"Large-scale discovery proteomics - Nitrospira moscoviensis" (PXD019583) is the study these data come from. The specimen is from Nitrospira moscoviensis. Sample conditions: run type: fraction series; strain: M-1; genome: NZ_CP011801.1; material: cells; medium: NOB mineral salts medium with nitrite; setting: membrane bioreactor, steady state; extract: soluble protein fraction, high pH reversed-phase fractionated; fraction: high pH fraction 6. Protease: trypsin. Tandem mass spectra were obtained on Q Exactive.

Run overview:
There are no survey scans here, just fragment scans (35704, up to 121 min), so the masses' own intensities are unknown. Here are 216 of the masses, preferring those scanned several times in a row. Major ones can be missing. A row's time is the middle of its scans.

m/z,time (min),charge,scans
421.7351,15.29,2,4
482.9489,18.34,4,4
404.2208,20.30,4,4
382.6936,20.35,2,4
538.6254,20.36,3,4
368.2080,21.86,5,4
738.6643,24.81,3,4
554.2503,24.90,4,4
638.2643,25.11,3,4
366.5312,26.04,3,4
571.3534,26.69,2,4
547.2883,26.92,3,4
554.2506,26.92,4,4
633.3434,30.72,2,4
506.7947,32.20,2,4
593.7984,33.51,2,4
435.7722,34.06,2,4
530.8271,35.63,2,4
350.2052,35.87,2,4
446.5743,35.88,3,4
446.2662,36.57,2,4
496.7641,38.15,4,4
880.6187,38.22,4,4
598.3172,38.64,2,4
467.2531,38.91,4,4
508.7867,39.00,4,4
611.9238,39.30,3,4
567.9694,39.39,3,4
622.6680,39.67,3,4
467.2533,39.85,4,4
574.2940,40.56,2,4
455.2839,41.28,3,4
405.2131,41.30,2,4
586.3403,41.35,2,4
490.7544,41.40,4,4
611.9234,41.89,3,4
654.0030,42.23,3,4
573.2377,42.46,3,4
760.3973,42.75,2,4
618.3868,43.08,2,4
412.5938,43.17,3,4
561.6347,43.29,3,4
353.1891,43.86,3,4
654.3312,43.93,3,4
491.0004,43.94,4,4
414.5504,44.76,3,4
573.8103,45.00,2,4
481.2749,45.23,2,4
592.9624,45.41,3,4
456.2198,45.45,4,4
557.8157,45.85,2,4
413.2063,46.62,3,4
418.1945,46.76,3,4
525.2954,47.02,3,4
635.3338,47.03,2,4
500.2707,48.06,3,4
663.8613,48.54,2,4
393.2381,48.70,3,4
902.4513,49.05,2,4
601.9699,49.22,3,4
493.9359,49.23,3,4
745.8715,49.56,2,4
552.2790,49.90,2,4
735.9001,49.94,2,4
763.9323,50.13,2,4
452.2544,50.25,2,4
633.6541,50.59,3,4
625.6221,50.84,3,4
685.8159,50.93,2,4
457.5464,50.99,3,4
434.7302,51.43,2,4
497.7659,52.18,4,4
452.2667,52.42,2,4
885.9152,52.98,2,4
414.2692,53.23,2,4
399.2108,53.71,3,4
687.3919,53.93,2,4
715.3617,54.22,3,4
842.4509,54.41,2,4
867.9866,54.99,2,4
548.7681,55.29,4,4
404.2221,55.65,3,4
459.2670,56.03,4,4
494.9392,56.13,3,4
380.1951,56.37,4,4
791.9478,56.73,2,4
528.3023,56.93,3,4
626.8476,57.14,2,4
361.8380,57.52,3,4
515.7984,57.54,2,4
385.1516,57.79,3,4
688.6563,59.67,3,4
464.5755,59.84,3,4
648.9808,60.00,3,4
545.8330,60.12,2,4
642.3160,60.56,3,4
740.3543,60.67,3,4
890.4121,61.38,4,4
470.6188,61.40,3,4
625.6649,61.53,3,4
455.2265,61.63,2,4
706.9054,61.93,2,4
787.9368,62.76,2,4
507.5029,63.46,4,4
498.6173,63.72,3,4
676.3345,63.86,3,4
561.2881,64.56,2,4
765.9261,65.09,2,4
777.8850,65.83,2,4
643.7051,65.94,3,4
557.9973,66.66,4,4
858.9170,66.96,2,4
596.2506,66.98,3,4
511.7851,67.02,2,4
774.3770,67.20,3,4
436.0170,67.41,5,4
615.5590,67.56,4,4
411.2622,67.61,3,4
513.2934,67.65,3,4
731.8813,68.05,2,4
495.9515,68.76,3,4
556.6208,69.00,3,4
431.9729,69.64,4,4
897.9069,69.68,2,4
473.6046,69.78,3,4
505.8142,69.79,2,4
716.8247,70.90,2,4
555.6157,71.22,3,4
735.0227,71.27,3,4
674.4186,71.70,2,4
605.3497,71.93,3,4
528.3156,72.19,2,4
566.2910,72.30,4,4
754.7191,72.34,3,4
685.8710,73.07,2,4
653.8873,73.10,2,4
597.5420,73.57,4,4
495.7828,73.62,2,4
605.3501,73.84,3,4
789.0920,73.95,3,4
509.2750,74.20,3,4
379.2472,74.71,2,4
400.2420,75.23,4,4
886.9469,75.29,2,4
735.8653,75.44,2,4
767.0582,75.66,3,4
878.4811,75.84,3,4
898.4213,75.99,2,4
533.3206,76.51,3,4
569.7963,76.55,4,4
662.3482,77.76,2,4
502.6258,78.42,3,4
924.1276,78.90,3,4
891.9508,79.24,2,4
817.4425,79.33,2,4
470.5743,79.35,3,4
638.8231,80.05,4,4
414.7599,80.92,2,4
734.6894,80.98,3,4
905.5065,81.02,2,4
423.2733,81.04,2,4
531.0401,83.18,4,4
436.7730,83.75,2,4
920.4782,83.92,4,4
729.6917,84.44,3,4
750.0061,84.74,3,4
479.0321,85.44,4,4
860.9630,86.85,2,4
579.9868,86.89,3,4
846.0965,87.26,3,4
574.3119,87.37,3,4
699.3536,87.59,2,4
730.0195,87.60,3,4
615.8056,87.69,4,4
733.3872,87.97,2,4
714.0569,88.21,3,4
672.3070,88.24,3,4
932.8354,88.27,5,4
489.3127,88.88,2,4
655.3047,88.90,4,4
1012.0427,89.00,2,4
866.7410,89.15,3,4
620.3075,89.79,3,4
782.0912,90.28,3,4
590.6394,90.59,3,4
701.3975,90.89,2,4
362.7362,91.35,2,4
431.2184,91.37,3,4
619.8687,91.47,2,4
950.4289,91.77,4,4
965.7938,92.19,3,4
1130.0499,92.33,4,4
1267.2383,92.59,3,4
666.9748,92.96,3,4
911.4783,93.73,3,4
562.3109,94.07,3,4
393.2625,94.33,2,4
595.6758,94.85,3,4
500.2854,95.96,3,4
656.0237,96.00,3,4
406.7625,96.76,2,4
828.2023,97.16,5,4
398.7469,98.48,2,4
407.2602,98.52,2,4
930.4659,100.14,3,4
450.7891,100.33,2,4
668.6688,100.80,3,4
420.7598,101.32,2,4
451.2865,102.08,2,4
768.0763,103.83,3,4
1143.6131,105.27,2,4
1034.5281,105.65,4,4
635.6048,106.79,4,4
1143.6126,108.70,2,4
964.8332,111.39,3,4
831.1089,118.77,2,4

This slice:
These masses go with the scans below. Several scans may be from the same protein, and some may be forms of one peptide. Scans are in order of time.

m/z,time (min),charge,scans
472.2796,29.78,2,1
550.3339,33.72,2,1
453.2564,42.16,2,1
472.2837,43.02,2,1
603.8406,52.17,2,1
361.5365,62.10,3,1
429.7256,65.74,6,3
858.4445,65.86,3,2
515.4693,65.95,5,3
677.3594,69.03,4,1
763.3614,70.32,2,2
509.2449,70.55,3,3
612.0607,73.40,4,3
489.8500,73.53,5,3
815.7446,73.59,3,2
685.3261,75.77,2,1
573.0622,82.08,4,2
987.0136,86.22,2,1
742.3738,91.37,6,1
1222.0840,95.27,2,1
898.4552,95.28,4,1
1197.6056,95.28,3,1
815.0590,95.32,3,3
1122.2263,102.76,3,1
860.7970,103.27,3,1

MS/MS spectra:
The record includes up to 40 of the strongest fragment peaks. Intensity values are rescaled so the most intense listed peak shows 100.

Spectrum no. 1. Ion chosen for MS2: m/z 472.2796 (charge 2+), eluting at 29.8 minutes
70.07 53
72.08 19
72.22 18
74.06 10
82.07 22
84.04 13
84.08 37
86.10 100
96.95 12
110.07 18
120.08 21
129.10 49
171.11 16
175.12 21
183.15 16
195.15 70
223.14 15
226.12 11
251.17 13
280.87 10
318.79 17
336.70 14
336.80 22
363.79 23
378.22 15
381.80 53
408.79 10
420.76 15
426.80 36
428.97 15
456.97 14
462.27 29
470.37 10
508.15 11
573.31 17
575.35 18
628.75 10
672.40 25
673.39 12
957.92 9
Annotated peaks: y1 +R 175.12; y4 +VST 462.27; y5 +I 575.35; y6 +P 672.40; y6^2 336.70; b2 +LG 171.11; y7-18^2 378.22; P immonium 70.07; V immonium 72.08; T immonium 74.06; L/I immonium 86.10
Proposed peptide: LGTPIVSTR, probability 99%

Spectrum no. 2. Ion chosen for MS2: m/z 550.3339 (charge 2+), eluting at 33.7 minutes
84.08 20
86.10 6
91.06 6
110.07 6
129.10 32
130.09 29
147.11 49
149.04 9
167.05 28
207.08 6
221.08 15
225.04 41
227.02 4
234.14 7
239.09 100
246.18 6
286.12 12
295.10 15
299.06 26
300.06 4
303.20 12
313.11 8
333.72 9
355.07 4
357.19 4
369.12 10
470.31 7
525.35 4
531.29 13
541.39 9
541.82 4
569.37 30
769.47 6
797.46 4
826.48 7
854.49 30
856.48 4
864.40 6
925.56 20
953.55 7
Annotated peaks: y1 +K 147.11; y2 +V 246.18; y3 +G 303.20; y5 +PM 531.29; b4 470.31; b5 +V 569.37; b6^2 +P 333.72; b7 +M 797.46; b8 +G 854.49; b9 +V 953.55; y1-18 129.10; y1-17 130.09; y8-18 826.48; y9-18 925.56; a7 769.47; precursor-17^2 541.82; internal PMG 286.12; K-17 immonium 84.08; L/I immonium 86.10
Proposed peptide: RVITVPMGVK, probability 99%

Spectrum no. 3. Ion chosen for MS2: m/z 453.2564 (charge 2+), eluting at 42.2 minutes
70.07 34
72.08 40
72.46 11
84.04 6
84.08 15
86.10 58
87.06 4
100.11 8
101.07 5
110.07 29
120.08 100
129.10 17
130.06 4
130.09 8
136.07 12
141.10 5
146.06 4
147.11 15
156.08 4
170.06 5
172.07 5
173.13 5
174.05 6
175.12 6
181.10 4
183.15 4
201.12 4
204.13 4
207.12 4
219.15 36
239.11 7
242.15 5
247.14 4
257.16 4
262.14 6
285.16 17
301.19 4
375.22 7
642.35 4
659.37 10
Annotated peaks: y1 +K 147.11; y2 +D 262.14; y3 +L 375.22; y6 +NGL 659.37; b2 +FV 247.14; y1-18 129.10; y1-17 130.09; y6-17 642.35; a2 219.15; internal NG 172.07; internal NGL 285.16; V immonium 72.08; K-17 immonium 84.08; L/I immonium 86.10; N immonium 87.06; F immonium 120.08
Proposed peptide: FVNGLLDK, probability 99%

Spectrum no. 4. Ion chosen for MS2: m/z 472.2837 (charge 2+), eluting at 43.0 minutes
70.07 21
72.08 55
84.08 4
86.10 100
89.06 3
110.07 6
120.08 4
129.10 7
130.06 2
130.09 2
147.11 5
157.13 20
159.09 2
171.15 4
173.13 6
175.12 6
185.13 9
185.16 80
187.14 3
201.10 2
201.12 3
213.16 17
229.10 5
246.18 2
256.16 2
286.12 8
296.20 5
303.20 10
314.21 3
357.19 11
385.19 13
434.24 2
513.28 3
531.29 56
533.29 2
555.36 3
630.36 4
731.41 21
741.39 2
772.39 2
Against scan 2, the neutral mass is about 156.10 Da lighter. Recurring here: that scan's y1, y2, y3 and y5. Shifted by that mass: that scan's b4 to 314.21 (b3 here).
Annotated peaks: y1 +K 147.11; y2 +V 246.18; y3 +G 303.20; y4 +M 434.24; y5 +P 531.29; y6 +V 630.36; y7 +T 731.41; b2 +VI 213.16; b3 +T 314.21; y1-18 129.10; y1-17 130.09; b3-18 296.20; a2 185.16; internal TV-28 173.13; internal PM-28 201.10; internal TV 201.12; internal PM 229.10; internal PMG 286.12; internal VPMG 385.19; P immonium 70.07; V immonium 72.08; K-17 immonium 84.08; L/I immonium 86.10
Proposed peptide: VITVPMGVK, probability 99%

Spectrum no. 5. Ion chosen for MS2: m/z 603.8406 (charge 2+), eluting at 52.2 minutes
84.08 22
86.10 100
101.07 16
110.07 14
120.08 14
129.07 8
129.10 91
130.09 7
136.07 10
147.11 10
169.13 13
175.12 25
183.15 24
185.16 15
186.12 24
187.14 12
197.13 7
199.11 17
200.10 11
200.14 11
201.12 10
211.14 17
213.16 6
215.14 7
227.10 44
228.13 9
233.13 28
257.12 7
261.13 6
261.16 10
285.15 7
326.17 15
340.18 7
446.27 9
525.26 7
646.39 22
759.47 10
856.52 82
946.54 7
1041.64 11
Annotated peaks: y1 +K 147.11; y10 946.54; b2 +M(ox)I 261.13; y1-18 129.10; y1-17 130.09; y11-18 1041.64; b2-64 197.13; a2 233.13; internal AGV 228.13; K-17 immonium 84.08; L/I immonium 86.10
Proposed peptide: M(ox)IGLSTTIAGVK, probability 60% or something else, probability 40%

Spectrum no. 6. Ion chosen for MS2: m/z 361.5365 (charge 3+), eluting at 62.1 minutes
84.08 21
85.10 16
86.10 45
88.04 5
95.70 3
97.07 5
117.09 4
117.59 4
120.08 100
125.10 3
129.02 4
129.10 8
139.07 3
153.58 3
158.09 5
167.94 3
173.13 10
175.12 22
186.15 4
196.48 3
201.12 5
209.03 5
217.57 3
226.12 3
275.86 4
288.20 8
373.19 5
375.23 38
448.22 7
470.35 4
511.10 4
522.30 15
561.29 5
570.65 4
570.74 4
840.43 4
Annotated peaks: y1 +R 175.12; y2 +I 288.20; y3 +S 375.23; y4 +F 522.30; b4 448.22; y1-17 158.09; b2-18 226.12; b3-18 373.19; a1 88.04; internal SI-28 173.13; internal SI 201.12; K-17 immonium 84.08; L/I immonium 86.10; F immonium 120.08
Proposed peptide: DKFGLFSIR, probability 99%

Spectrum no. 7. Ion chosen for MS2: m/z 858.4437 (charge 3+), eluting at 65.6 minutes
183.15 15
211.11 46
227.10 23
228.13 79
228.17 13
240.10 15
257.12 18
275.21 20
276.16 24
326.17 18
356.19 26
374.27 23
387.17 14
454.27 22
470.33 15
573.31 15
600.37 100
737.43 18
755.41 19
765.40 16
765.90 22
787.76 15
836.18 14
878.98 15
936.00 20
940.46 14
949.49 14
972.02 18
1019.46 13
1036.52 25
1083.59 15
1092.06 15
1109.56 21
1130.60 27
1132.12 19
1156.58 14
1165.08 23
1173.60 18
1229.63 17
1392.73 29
Annotated peaks: y2 +KK 275.21; y3 +V 374.27; y5 +PE 600.37; y6 +H 737.43; y9 +QQH 1130.60; y11 +YV 1392.73; y12^2 +H 765.40; y15^2 +DLL 936.00; y18^2 +FEA 1109.56; y19^2 +Q 1173.60; b2 +VQ 228.13; b3 +Q 356.19; y19-17^2 1165.08; b2-17 211.11; internal PE 227.10; internal VK 228.17; internal QQ 257.12; internal PEV 326.17; y12^2 isotope 765.90
Proposed peptide: VQQFEADLLHYVQQHHPEVKK, probability 99%

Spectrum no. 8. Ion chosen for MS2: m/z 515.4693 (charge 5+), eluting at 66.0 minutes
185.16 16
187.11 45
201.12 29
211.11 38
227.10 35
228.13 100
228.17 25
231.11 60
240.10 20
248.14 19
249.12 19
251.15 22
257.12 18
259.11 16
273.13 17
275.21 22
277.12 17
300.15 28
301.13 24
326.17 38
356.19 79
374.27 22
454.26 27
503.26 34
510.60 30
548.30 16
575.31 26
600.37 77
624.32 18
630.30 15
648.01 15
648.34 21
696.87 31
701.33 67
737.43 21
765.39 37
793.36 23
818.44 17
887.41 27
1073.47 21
The same neutral mass as scan 7, at another charge and at about the same time. Shared peaks include scan 7's b2, b3, y2, y3, y5, y6 and y12^2.
Annotated peaks: y2 +KK 275.21; y3 +V 374.27; y5 +PE 600.37; y6 +H 737.43; y11^2 696.87; y12^2 +H 765.39; y12^3 510.60; y13^3 +L 548.30; y16^3 +ADL 648.01; b2 +VQ 228.13; b3 +Q 356.19; b4 +F 503.26; b2-17 211.11; internal PE 227.10; internal VK 228.17; internal FE-28 249.12; internal LH 251.15; internal QQ 257.12; internal FE-18 259.11; internal HY-28 273.13; internal FE 277.12; internal ADL 300.15; internal HY 301.13; internal PEV 326.17; internal PEVK 454.26; y16^3 isotope 648.34
Proposed peptide: VQQFEADLLHYVQQHHPEVKK, probability 99%

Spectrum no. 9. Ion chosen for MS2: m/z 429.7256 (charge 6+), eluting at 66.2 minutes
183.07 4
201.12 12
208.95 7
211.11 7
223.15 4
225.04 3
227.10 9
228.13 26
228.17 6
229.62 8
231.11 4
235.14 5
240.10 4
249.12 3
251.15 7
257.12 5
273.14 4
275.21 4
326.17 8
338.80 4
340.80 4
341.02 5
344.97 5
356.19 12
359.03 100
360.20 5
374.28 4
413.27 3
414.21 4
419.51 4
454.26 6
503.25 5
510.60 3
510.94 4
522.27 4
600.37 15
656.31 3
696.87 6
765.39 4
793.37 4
Same neutral mass as scan 8, at another charge and at about the same time. Shared peaks include scan 8's b2, b3, b4, y2, y3, y5, y11^2 and y12^3.
Annotated peaks: y2 +KK 275.21; y3 +V 374.28; y5 +PE 600.37; y11^2 696.87; y12^3 +H 510.60; b2 +VQ 228.13; b3 +Q 356.19; b4 +F 503.25; b2-17 211.11; internal PEV 326.17; internal LHY 414.21; internal PEVK 454.26; y12^3 isotope 510.94
Proposed peptide: VQQFEADLLHYVQQHHPEVKK, probability 90%

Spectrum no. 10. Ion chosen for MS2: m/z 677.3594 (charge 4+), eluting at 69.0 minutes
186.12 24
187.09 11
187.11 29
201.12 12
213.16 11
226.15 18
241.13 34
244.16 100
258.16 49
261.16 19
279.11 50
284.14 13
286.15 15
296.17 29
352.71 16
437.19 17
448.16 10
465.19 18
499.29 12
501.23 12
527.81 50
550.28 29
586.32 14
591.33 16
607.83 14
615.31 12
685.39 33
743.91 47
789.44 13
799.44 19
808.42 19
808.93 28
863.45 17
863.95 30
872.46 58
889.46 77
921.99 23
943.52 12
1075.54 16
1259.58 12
Annotated peaks: none made
Proposed peptide: no reliable match

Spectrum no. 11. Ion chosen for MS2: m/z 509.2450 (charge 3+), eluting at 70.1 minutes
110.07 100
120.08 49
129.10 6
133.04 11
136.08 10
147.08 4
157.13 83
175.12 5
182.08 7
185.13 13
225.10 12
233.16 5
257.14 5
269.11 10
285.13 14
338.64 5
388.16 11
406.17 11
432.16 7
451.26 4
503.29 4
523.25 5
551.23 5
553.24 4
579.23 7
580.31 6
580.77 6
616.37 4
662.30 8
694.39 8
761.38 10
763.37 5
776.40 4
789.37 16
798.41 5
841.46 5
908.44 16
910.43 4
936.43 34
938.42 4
Annotated peaks: y1 +Y 182.08; y2 +S 269.11; y3 +H 406.17; y4 +F 553.24; y6 +PI 763.37; b2 +AL 185.13; y3-18 388.16; y10-18^2 662.30; a2 157.13; internal HS 225.10; internal FH-28 257.14; internal FH 285.13; internal C(cam)DR 432.16; internal C(cam)DRF 579.23; H immonium 110.07; F immonium 120.08; C(cam) immonium 133.04; Y immonium 136.08
Proposed peptide: ALC(cam)DRFPIFHSY, probability 99%

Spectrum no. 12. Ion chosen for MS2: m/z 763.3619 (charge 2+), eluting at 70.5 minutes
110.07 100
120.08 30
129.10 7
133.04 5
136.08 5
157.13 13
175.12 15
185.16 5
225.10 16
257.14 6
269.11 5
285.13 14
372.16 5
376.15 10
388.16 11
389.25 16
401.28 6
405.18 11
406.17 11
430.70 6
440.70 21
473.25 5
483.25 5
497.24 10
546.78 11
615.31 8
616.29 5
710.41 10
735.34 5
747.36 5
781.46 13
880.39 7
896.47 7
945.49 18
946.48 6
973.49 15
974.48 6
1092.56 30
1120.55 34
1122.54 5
Annotated peaks: y2 +SY 269.11; y3 +H 406.17; b5 616.29; b7^2 +FP 430.70; b8 +I 973.49; b9 +F 1120.55; y3-18 388.16; a2 157.13; a8 945.49; a9 1092.56; internal HS 225.10; internal FH-28 257.14; internal FH 285.13; internal FHS 372.16; H immonium 110.07; F immonium 120.08; C(cam) immonium 133.04; Y immonium 136.08
Proposed peptide: ALC(cam)DRFPIFHSY, probability 90%

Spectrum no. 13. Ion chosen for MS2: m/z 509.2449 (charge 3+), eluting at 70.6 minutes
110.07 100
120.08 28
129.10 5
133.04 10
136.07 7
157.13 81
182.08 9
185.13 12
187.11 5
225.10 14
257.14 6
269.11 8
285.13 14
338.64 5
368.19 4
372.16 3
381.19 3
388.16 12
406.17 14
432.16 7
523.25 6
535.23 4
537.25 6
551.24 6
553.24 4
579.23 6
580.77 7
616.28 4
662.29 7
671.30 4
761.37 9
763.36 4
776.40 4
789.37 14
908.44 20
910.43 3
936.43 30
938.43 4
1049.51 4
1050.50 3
The same precursor as scan 11 and at about the same time. The peaks in common include that scan's b2, y1, y2, y3 and y4.
Annotated peaks: y1 +Y 182.08; y2 +S 269.11; y3 +H 406.17; y4 +F 553.24; y7 +FPI 910.43; y10^2 +C(cam)DR 671.30; b2 +AL 185.13; b5 +C(cam)DR 616.28; b6 +F 763.36; y3-18 388.16; y4-18 535.23; y8-17 1049.51; y10-18^2 662.29; a2 157.13; internal HS 225.10; internal FH-28 257.14; internal FH 285.13; internal FHS 372.16; internal C(cam)DR 432.16; internal C(cam)DRF 579.23; H immonium 110.07; F immonium 120.08; C(cam) immonium 133.04; Y immonium 136.07
Proposed peptide: ALC(cam)DRFPIFHSY, probability 99%

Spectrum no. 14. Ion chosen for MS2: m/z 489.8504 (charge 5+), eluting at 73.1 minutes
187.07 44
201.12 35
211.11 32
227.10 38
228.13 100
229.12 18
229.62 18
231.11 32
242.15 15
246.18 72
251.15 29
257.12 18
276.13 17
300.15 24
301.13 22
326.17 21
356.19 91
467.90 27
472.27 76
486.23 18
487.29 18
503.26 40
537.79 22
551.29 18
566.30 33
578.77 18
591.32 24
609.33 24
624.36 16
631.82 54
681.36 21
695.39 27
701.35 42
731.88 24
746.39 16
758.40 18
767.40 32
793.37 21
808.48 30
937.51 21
Compared with scan 7, the neutral mass is about 128.09 Da lighter. Recurring here: that scan's b2 and b3. Shifted by that mass, divided by the ion's charge: that scan's y3 to 246.18 (y2 here), y5 to 472.27 (y4 here), y6 to 609.33 (y5 here), y12^2 to 701.35 (y11^2 here).
Annotated peaks: y2 +VK 246.18; y4 +PE 472.27; y5 +H 609.33; y6 +H 746.39; y9^2 +VQQ 551.29; y11^2 +HY 701.35; y11^3 467.90; b2 +VQ 228.13; b3 +Q 356.19; b4 +F 503.26; y5-18 591.32; b2-17 211.11; b4-17 486.23; internal AD 187.07; internal DL-28 201.12; internal PE 227.10; internal DL 229.12; internal LH 251.15; internal QQ 257.12; internal QF 276.13; internal ADL 300.15; internal HY 301.13; internal PEV 326.17
Proposed peptide: VQQFEADLLHYVQQHHPEVK, probability 90%

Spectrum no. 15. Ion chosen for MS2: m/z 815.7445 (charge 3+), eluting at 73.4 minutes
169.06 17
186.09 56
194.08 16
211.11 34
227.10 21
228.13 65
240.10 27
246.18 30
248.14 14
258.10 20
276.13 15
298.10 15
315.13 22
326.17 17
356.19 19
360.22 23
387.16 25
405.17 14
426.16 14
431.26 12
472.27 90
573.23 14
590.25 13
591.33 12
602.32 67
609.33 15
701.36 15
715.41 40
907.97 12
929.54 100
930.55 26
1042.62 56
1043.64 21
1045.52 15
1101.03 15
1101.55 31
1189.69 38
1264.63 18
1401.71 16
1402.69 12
Same neutral mass as scan 14, in a different charge state and at about the same time. The peaks in common include scan 14's b2, b3, y2, y4, y5 and y11^2.
Annotated peaks: y2 +VK 246.18; y4 +PE 472.27; y5 +H 609.33; y10 1264.63; y11 +H 1401.71; y11^2 701.36; y17^2 1045.52; b2 +VQ 228.13; b3 +Q 356.19; y5-18 591.33; y18-17^2 1101.03; b2-17 211.11; internal PEV 326.17; internal QFE-18 387.16; internal QFE 405.17
Proposed peptide: VQQFEADLLHYVQQHHPEVK, probability 90%
Further peaks fit a co-eluting peptide: GQEQFILTLGNAGGVK/2 at m/z 816.44, with b2 186.09; b3 315.13; y4 360.22; y5 431.26; b5 590.25; y7 602.32; y8 715.41; y10 929.54; y11 1042.62; y12 1189.69

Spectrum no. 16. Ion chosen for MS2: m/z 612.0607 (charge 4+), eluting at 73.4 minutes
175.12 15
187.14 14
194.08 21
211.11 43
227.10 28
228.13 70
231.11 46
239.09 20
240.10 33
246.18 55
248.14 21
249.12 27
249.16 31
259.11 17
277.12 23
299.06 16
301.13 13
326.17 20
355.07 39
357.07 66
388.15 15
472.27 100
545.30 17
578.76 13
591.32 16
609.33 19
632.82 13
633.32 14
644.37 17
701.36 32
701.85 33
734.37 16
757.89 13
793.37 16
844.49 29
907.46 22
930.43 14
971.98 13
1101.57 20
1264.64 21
Same neutral mass as scan 14, in a different charge state and at about the same time. The peaks in common include that scan's b2, y2, y4, y5 and y11^2.
Annotated peaks: y2 +VK 246.18; y4 +PE 472.27; y5 +H 609.33; y9 1101.57; y10 +Y 1264.64; y10^2 632.82; y11^2 +H 701.36; y12^2 +L 757.89; y15^2 +ADL 907.46; y16^2 +E 971.98; b2 +VQ 228.13; y5-18 591.32; b2-17 211.11; internal PE 227.10; internal FE-28 249.12; internal FE-18 259.11; internal FE 277.12; internal HY 301.13; internal PEV 326.17; y10^2 isotope 633.32
Proposed peptide: VQQFEADLLHYVQQHHPEVK, probability 99%

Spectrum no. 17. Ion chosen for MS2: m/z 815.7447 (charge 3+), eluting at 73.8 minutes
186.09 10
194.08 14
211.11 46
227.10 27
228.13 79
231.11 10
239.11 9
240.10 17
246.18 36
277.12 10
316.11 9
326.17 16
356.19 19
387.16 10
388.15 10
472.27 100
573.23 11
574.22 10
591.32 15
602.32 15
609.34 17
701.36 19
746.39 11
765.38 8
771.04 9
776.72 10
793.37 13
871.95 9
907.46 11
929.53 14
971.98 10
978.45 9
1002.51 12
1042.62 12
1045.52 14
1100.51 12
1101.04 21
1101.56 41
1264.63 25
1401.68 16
Same precursor as scan 15 and at about the same time. The peaks in common include that scan's b3, y2, y4, y5, y10, y11, y11^2 and y17^2.
Annotated peaks: y2 +VK 246.18; y4 +PE 472.27; y5 +H 609.34; y6 +H 746.39; y8 +QQ 1002.51; y10 +YV 1264.63; y11 +H 1401.68; y11^2 701.36; y14^2 +DLL 871.95; y15^2 +A 907.46; y16^2 +E 971.98; y17^2 +F 1045.52; b2 +VQ 228.13; b3 +Q 356.19; y5-18 591.32; y18-17^2 1101.04; b2-17 211.11; internal PE 227.10; internal FE 277.12; internal EAD 316.11; internal PEV 326.17
Proposed peptide: VQQFEADLLHYVQQHHPEVK, probability 99%

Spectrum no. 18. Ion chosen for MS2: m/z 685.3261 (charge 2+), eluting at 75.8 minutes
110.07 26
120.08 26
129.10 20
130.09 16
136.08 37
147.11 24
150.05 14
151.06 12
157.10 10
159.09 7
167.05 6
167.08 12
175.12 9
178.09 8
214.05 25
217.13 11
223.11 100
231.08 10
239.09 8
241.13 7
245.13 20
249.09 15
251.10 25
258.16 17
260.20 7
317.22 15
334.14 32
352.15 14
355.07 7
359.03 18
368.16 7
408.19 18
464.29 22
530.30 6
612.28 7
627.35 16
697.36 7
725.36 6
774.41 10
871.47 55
Annotated peaks: y1 +K 147.11; y2 +L 260.20; y3 +G 317.22; y4 +F 464.29; y5 +Y 627.35; y6 +F 774.41; y7 +P 871.47; b2 +SY 251.10; b3 +T 352.15; y1-18 129.10; y1-17 130.09; b3-18 334.14; a2 223.11; internal PF-28 217.13; internal TM(ox)-18 231.08; internal PF 245.13; internal TM(ox) 249.09; internal YFG 368.16; internal PFY 408.19; internal PFYFG 612.28; internal PFYFGL 725.36; F immonium 120.08; Y immonium 136.08
Proposed peptide: SYTM(ox)PFYFGLK, probability 99%

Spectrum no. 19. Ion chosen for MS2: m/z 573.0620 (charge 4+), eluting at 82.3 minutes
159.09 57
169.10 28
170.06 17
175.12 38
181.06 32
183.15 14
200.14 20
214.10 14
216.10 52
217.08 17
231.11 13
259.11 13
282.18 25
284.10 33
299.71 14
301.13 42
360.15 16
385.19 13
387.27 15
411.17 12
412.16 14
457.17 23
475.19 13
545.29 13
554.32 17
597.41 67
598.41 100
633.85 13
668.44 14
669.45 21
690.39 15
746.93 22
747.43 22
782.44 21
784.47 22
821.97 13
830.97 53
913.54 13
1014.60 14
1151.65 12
Annotated peaks: y5 545.29; y8 +VLR 913.54; y9 +T 1014.60; y10 +H 1151.65; y11^2 +D 633.85; y12^2 +I 690.39; y13^2 +L 746.93; y14^2 +A 782.44; y15^2 +P 830.97; y15^3 554.32; b2 +SQ 216.10; y15-18^2 821.97; W immonium 159.09; y13^2 isotope 747.43
Proposed peptide: SQWNLPALIDHTVLRPEATK, probability 99%

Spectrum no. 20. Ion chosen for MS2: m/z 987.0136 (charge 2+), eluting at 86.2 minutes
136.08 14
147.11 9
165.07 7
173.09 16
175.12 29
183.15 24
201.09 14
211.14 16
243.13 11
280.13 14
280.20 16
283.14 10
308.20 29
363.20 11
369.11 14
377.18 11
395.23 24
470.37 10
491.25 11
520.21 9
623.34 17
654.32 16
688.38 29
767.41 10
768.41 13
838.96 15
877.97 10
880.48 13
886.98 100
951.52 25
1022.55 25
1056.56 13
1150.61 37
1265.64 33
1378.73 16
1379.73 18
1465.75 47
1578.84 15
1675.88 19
Annotated peaks: y1 +R 175.12; y3 +ST 363.20; y4 +Q 491.25; y5 +Y 654.32; y7 +LL 880.48; y8 +A 951.52; y9 +A 1022.55; y10 +Q 1150.61; y11 +D 1265.64; y12 +I 1378.73; y13 +S 1465.75; y14 +L 1578.84; y15 +P 1675.88; y16^2 +P 886.98; b2 +EA 201.09; y16-18^2 877.97; b3-18 280.13; b4-18 377.18; a2 173.09; internal PL-28 183.15; internal PL 211.14; internal PPL 308.20; internal PPLS 395.23; internal PPLSID 623.34; Y immonium 136.08; y12 isotope 1379.73
Proposed peptide: EAPPLSIDQAALLYQSTR, probability 99%

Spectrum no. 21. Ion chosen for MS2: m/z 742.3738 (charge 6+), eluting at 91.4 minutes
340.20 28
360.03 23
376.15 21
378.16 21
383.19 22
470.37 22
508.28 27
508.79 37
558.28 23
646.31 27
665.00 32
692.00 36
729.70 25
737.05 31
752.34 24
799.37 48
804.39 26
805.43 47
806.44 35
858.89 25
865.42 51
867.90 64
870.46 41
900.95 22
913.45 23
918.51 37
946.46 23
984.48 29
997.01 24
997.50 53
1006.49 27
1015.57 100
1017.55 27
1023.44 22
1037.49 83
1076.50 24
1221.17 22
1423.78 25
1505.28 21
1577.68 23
Annotated peaks: none made
Proposed peptide: unidentified

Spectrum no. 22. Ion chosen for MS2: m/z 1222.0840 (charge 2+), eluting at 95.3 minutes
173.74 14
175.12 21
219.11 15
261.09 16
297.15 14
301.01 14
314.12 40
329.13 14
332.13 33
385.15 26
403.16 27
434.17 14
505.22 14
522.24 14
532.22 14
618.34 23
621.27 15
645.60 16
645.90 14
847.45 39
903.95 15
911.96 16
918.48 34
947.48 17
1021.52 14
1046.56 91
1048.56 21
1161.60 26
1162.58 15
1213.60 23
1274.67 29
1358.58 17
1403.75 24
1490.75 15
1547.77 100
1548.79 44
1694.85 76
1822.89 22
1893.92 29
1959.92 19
Annotated peaks: y1 +R 175.12; y5 618.34; y7 +TQ 847.45; y8 +A 918.48; y9 +K 1046.56; y10 +D 1161.60; y11 +L 1274.67; y12 +E 1403.75; y13 +S 1490.75; y14 +G 1547.77; y15 +F 1694.85; y16 +Q 1822.89; y16^2 911.96; y17 +A 1893.92; y17^2 947.48; b2 +EM 261.09; b3 +A 332.13; b4 +A 403.16; b6 +FA 621.27; b3-18 314.12; b4-18 385.15; b5-18 532.22; precursor-17^2 1213.60; internal AF 219.11
Proposed peptide: EMAAFAQFGSELDKATQMQLAR, probability 99%

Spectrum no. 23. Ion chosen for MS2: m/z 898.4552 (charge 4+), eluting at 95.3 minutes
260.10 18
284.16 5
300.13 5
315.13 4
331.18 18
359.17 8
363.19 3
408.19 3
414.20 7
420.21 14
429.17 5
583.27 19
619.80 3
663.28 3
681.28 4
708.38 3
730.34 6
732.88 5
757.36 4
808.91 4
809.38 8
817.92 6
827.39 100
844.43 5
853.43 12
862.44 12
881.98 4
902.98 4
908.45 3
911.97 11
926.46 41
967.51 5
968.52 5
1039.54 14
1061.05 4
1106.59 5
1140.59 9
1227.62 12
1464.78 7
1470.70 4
Annotated peaks: y3 +SEK 363.19; y4 +G 420.21; y5 +Y 583.27; y6 +F 730.34; y7 +P 827.39; y7^2 414.20; y8 +V 926.46; y9 +I 1039.54; y10 +T 1140.59; y11 +S 1227.62; y14 +GGE 1470.70; b3 +MAG 260.10; b4 +V 359.17; b9 757.36; b14^2 619.80; b16^2 +IL 732.88; b19^2 +STA 862.44; b20^2 +V 911.97; b21^2 +I 968.52; b23^2 +NA 1061.05; y7-18 809.38; y8-18 908.45; b18-18^2 817.92; b19-18^2 853.43; a4 331.18; internal GGQG 300.13; internal AGGE 315.13; internal PFY 408.19; internal PFYGSE 681.28
Proposed peptide: MAGVGGQGVVTGSHILSTAVINAGGESTIVPFYGSEK, probability 99%

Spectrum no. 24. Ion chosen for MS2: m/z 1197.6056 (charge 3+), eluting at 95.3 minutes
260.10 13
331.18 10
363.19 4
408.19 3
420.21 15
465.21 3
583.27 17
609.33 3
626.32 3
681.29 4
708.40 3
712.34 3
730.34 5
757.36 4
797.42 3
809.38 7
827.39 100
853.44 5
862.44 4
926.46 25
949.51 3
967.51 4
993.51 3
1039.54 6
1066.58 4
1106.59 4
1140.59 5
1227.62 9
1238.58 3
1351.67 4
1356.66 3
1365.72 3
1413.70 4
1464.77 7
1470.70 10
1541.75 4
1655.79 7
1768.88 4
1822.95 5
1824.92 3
The same neutral mass as scan 23, at another charge and at about the same time. The peaks in common include that scan's y5, y6, y7, y8, y9, y10, y11 and y14.
Annotated peaks: y3 +SEK 363.19; y4 +G 420.21; y5 +Y 583.27; y6 +F 730.34; y7 +P 827.39; y8 +V 926.46; y9 +I 1039.54; y10 +T 1140.59; y11 +S 1227.62; y12 +E 1356.66; y13 +G 1413.70; y14 +G 1470.70; y15 +A 1541.75; y16 +N 1655.79; y17 +I 1768.88; b3 +MAG 260.10; b9 757.36; b14 1238.58; b15 +I 1351.67; b16 +L 1464.77; b19^2 +STA 862.44; b20 +V 1822.95; y7-18 809.38; b19-18^2 853.44; internal PFY 408.19; internal PFYG 465.21; internal PFYGSE 681.29
Proposed peptide: MAGVGGQGVVTGSHILSTAVINAGGESTIVPFYGSEK, probability 99%

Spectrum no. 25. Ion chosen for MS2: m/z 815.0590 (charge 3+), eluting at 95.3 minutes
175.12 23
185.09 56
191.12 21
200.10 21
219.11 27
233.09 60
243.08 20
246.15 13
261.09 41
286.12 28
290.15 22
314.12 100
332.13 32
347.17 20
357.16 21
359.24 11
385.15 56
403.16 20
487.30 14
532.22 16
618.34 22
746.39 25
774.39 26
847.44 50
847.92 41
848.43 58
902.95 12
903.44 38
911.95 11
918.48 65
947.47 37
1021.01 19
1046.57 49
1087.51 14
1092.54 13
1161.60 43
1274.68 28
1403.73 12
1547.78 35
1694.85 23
Same neutral mass as scan 22, at another charge and at about the same time. The peaks in common include scan 22's y9, y10, y11, y12, y14, y15, y16^2 and y17^2.
Annotated peaks: y1 +R 175.12; y2 +A 246.15; y3 +L 359.24; y4 +Q 487.30; y5 +M 618.34; y6 +Q 746.39; y7 +T 847.44; y8 +A 918.48; y9 +K 1046.57; y10 +D 1161.60; y11 +L 1274.68; y12 +E 1403.73; y14 +GS 1547.78; y14^2 774.39; y15 +F 1694.85; y15^2 847.92; y16^2 +Q 911.95; y17^2 +A 947.47; y18^2 +F 1021.01; b2 +EM 261.09; b3 +A 332.13; b4 +A 403.16; y16-18^2 902.95; y16-17^2 903.44; b2-18 243.08; b3-18 314.12; b4-18 385.15; b5-18 532.22; a2 233.09; internal AF-28 191.12; internal AQ 200.10; internal AF 219.11; internal AAF 290.15; internal FAQ 347.17; y15^2 isotope 848.43
Proposed peptide: EMAAFAQFGSELDKATQMQLAR, probability 99%

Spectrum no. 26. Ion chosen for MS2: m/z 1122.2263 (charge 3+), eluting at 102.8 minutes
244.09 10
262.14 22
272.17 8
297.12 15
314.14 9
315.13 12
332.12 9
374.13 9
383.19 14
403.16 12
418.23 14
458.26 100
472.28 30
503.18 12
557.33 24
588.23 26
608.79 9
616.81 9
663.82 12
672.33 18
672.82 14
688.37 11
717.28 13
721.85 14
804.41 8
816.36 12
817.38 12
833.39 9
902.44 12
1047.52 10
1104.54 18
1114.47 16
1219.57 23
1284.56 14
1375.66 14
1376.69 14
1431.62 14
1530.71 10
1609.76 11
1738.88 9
Annotated peaks: y2 +DK 262.14; y4 +PV 458.26; y5 +V 557.33; y9 1047.52; y10 +G 1104.54; y11 +N(deam) 1219.57; y13 +GV 1375.66; y15 +YA 1609.76; b3 +QGQ 314.14; b7 833.39; b12^2 672.33; b13^2 +V 721.85; b3-17 297.12; b7-17 816.36; b12-17^2 663.82; b16-17 1738.88; internal DQ 244.09; internal ADQ 315.13; internal PVAD 383.19
Proposed peptide: QGQYKPMPVADQVLSIYAGVN(deam)GFLDDVPVDK, probability 90%

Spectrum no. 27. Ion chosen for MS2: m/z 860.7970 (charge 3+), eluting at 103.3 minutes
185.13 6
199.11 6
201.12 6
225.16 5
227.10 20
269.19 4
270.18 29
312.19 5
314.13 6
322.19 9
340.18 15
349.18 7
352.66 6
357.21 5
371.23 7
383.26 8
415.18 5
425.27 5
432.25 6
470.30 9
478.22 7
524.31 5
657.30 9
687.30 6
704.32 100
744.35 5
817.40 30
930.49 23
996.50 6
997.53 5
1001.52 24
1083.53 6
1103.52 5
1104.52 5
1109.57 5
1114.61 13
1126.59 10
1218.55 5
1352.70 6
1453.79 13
Annotated peaks: y3 +SSR 349.18; y4 +E 478.22; y6 +PE 704.32; y6^2 352.66; y7 +L 817.40; y8 +L 930.49; y9 +A 1001.52; y10 +L 1114.61; y13 +PEL 1453.79; b3 +AVV 270.18; b4 +L 383.26; b5 +S 470.30; b11 1126.59; b13 +PE 1352.70; y6-17 687.30; internal LA 185.13; internal EP-28 199.11; internal LS 201.12; internal EP 227.10; internal PSE 314.13; internal IEP 340.18; internal PSET 415.18; internal PELLA 524.31; internal PSETIE 657.30
Proposed peptide: AVVLSPSETIEPELLALLPEESSR picked at isotope +1, probability 99%

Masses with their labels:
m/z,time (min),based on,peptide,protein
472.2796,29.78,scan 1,LGTPIVSTR,glyA
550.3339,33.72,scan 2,RVITVPMGVK,pyrD
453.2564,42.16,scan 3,FVNGLLDK,nusB
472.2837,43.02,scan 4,VITVPMGVK,pyrD
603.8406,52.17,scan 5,M(ox)IGLSTTIAGVK (uncertain),"pyrD, if the peptide is right"
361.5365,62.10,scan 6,DKFGLFSIR,Oxygen sensor histidine kinase NreB (A0A0K2GDD9)
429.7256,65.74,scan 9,VQQFEADLLHYVQQHHPEVKK,atpA
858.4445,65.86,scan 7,VQQFEADLLHYVQQHHPEVKK,atpA
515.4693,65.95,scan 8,VQQFEADLLHYVQQHHPEVKK,atpA
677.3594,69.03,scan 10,unknown,-
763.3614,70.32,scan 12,ALC(cam)DRFPIFHSY,glyA
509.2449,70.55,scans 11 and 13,ALC(cam)DRFPIFHSY,glyA
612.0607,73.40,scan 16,VQQFEADLLHYVQQHHPEVK,atpA
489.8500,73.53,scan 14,VQQFEADLLHYVQQHHPEVK,atpA
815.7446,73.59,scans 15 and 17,VQQFEADLLHYVQQHHPEVK,atpA
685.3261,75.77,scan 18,SYTM(ox)PFYFGLK,forC
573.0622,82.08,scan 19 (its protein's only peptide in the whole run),SQWNLPALIDHTVLRPEATK,deoC (rests on one peptide)
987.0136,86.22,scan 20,EAPPLSIDQAALLYQSTR,Oxygen sensor histidine kinase NreB (A0A0K2GDD9)
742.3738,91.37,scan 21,unknown,-
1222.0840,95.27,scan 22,EMAAFAQFGSELDKATQMQLAR,atpA
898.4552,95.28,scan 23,MAGVGGQGVVTGSHILSTAVINAGGESTIVPFYGSEK,forC
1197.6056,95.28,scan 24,MAGVGGQGVVTGSHILSTAVINAGGESTIVPFYGSEK,forC
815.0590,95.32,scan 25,EMAAFAQFGSELDKATQMQLAR,atpA
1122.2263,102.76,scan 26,QGQYKPMPVADQVLSIYAGVN(deam)GFLDDVPVDK,atpA
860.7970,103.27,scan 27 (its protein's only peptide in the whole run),AVVLSPSETIEPELLALLPEESSR picked at isotope +1,zraR (rests on one peptide)

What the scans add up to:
- Scans 1, 11, 12 and 13: 2 peptides of Serine hydroxymethyltransferase (glyA, A0A0K2G6K8). These scans cover residues 365-373 and 409-420 of its 420 residues.
- Scans 2 and 4: 2 peptides of Dihydroorotate dehydrogenase (pyrD, A0A0K2G972). These scans cover residues 153-162 of its 309 residues. Scan 5 may belong here too.
- Scans 6 and 20: 2 peptides of Oxygen sensor histidine kinase NreB (NITMOv2_2552, A0A0K2GDD9). These scans cover residues 385-402 and 450-458 of its 665 residues.
- Scans 7, 8, 9, 14, 15, 16, 17, 22, 25 and 26: 4 peptides of ATP synthase subunit alpha (atpA, A0A0K2G725). These scans cover residues 391-412 and 422-473 of its 505 residues.
- Scans 18, 23 and 24: 2 peptides of 2-oxoglutarate:ferredoxin oxidoreductase, gamma subunit (forC, A0A0K2G856). These scans cover residues 9-45 and 86-96 of its 239 residues.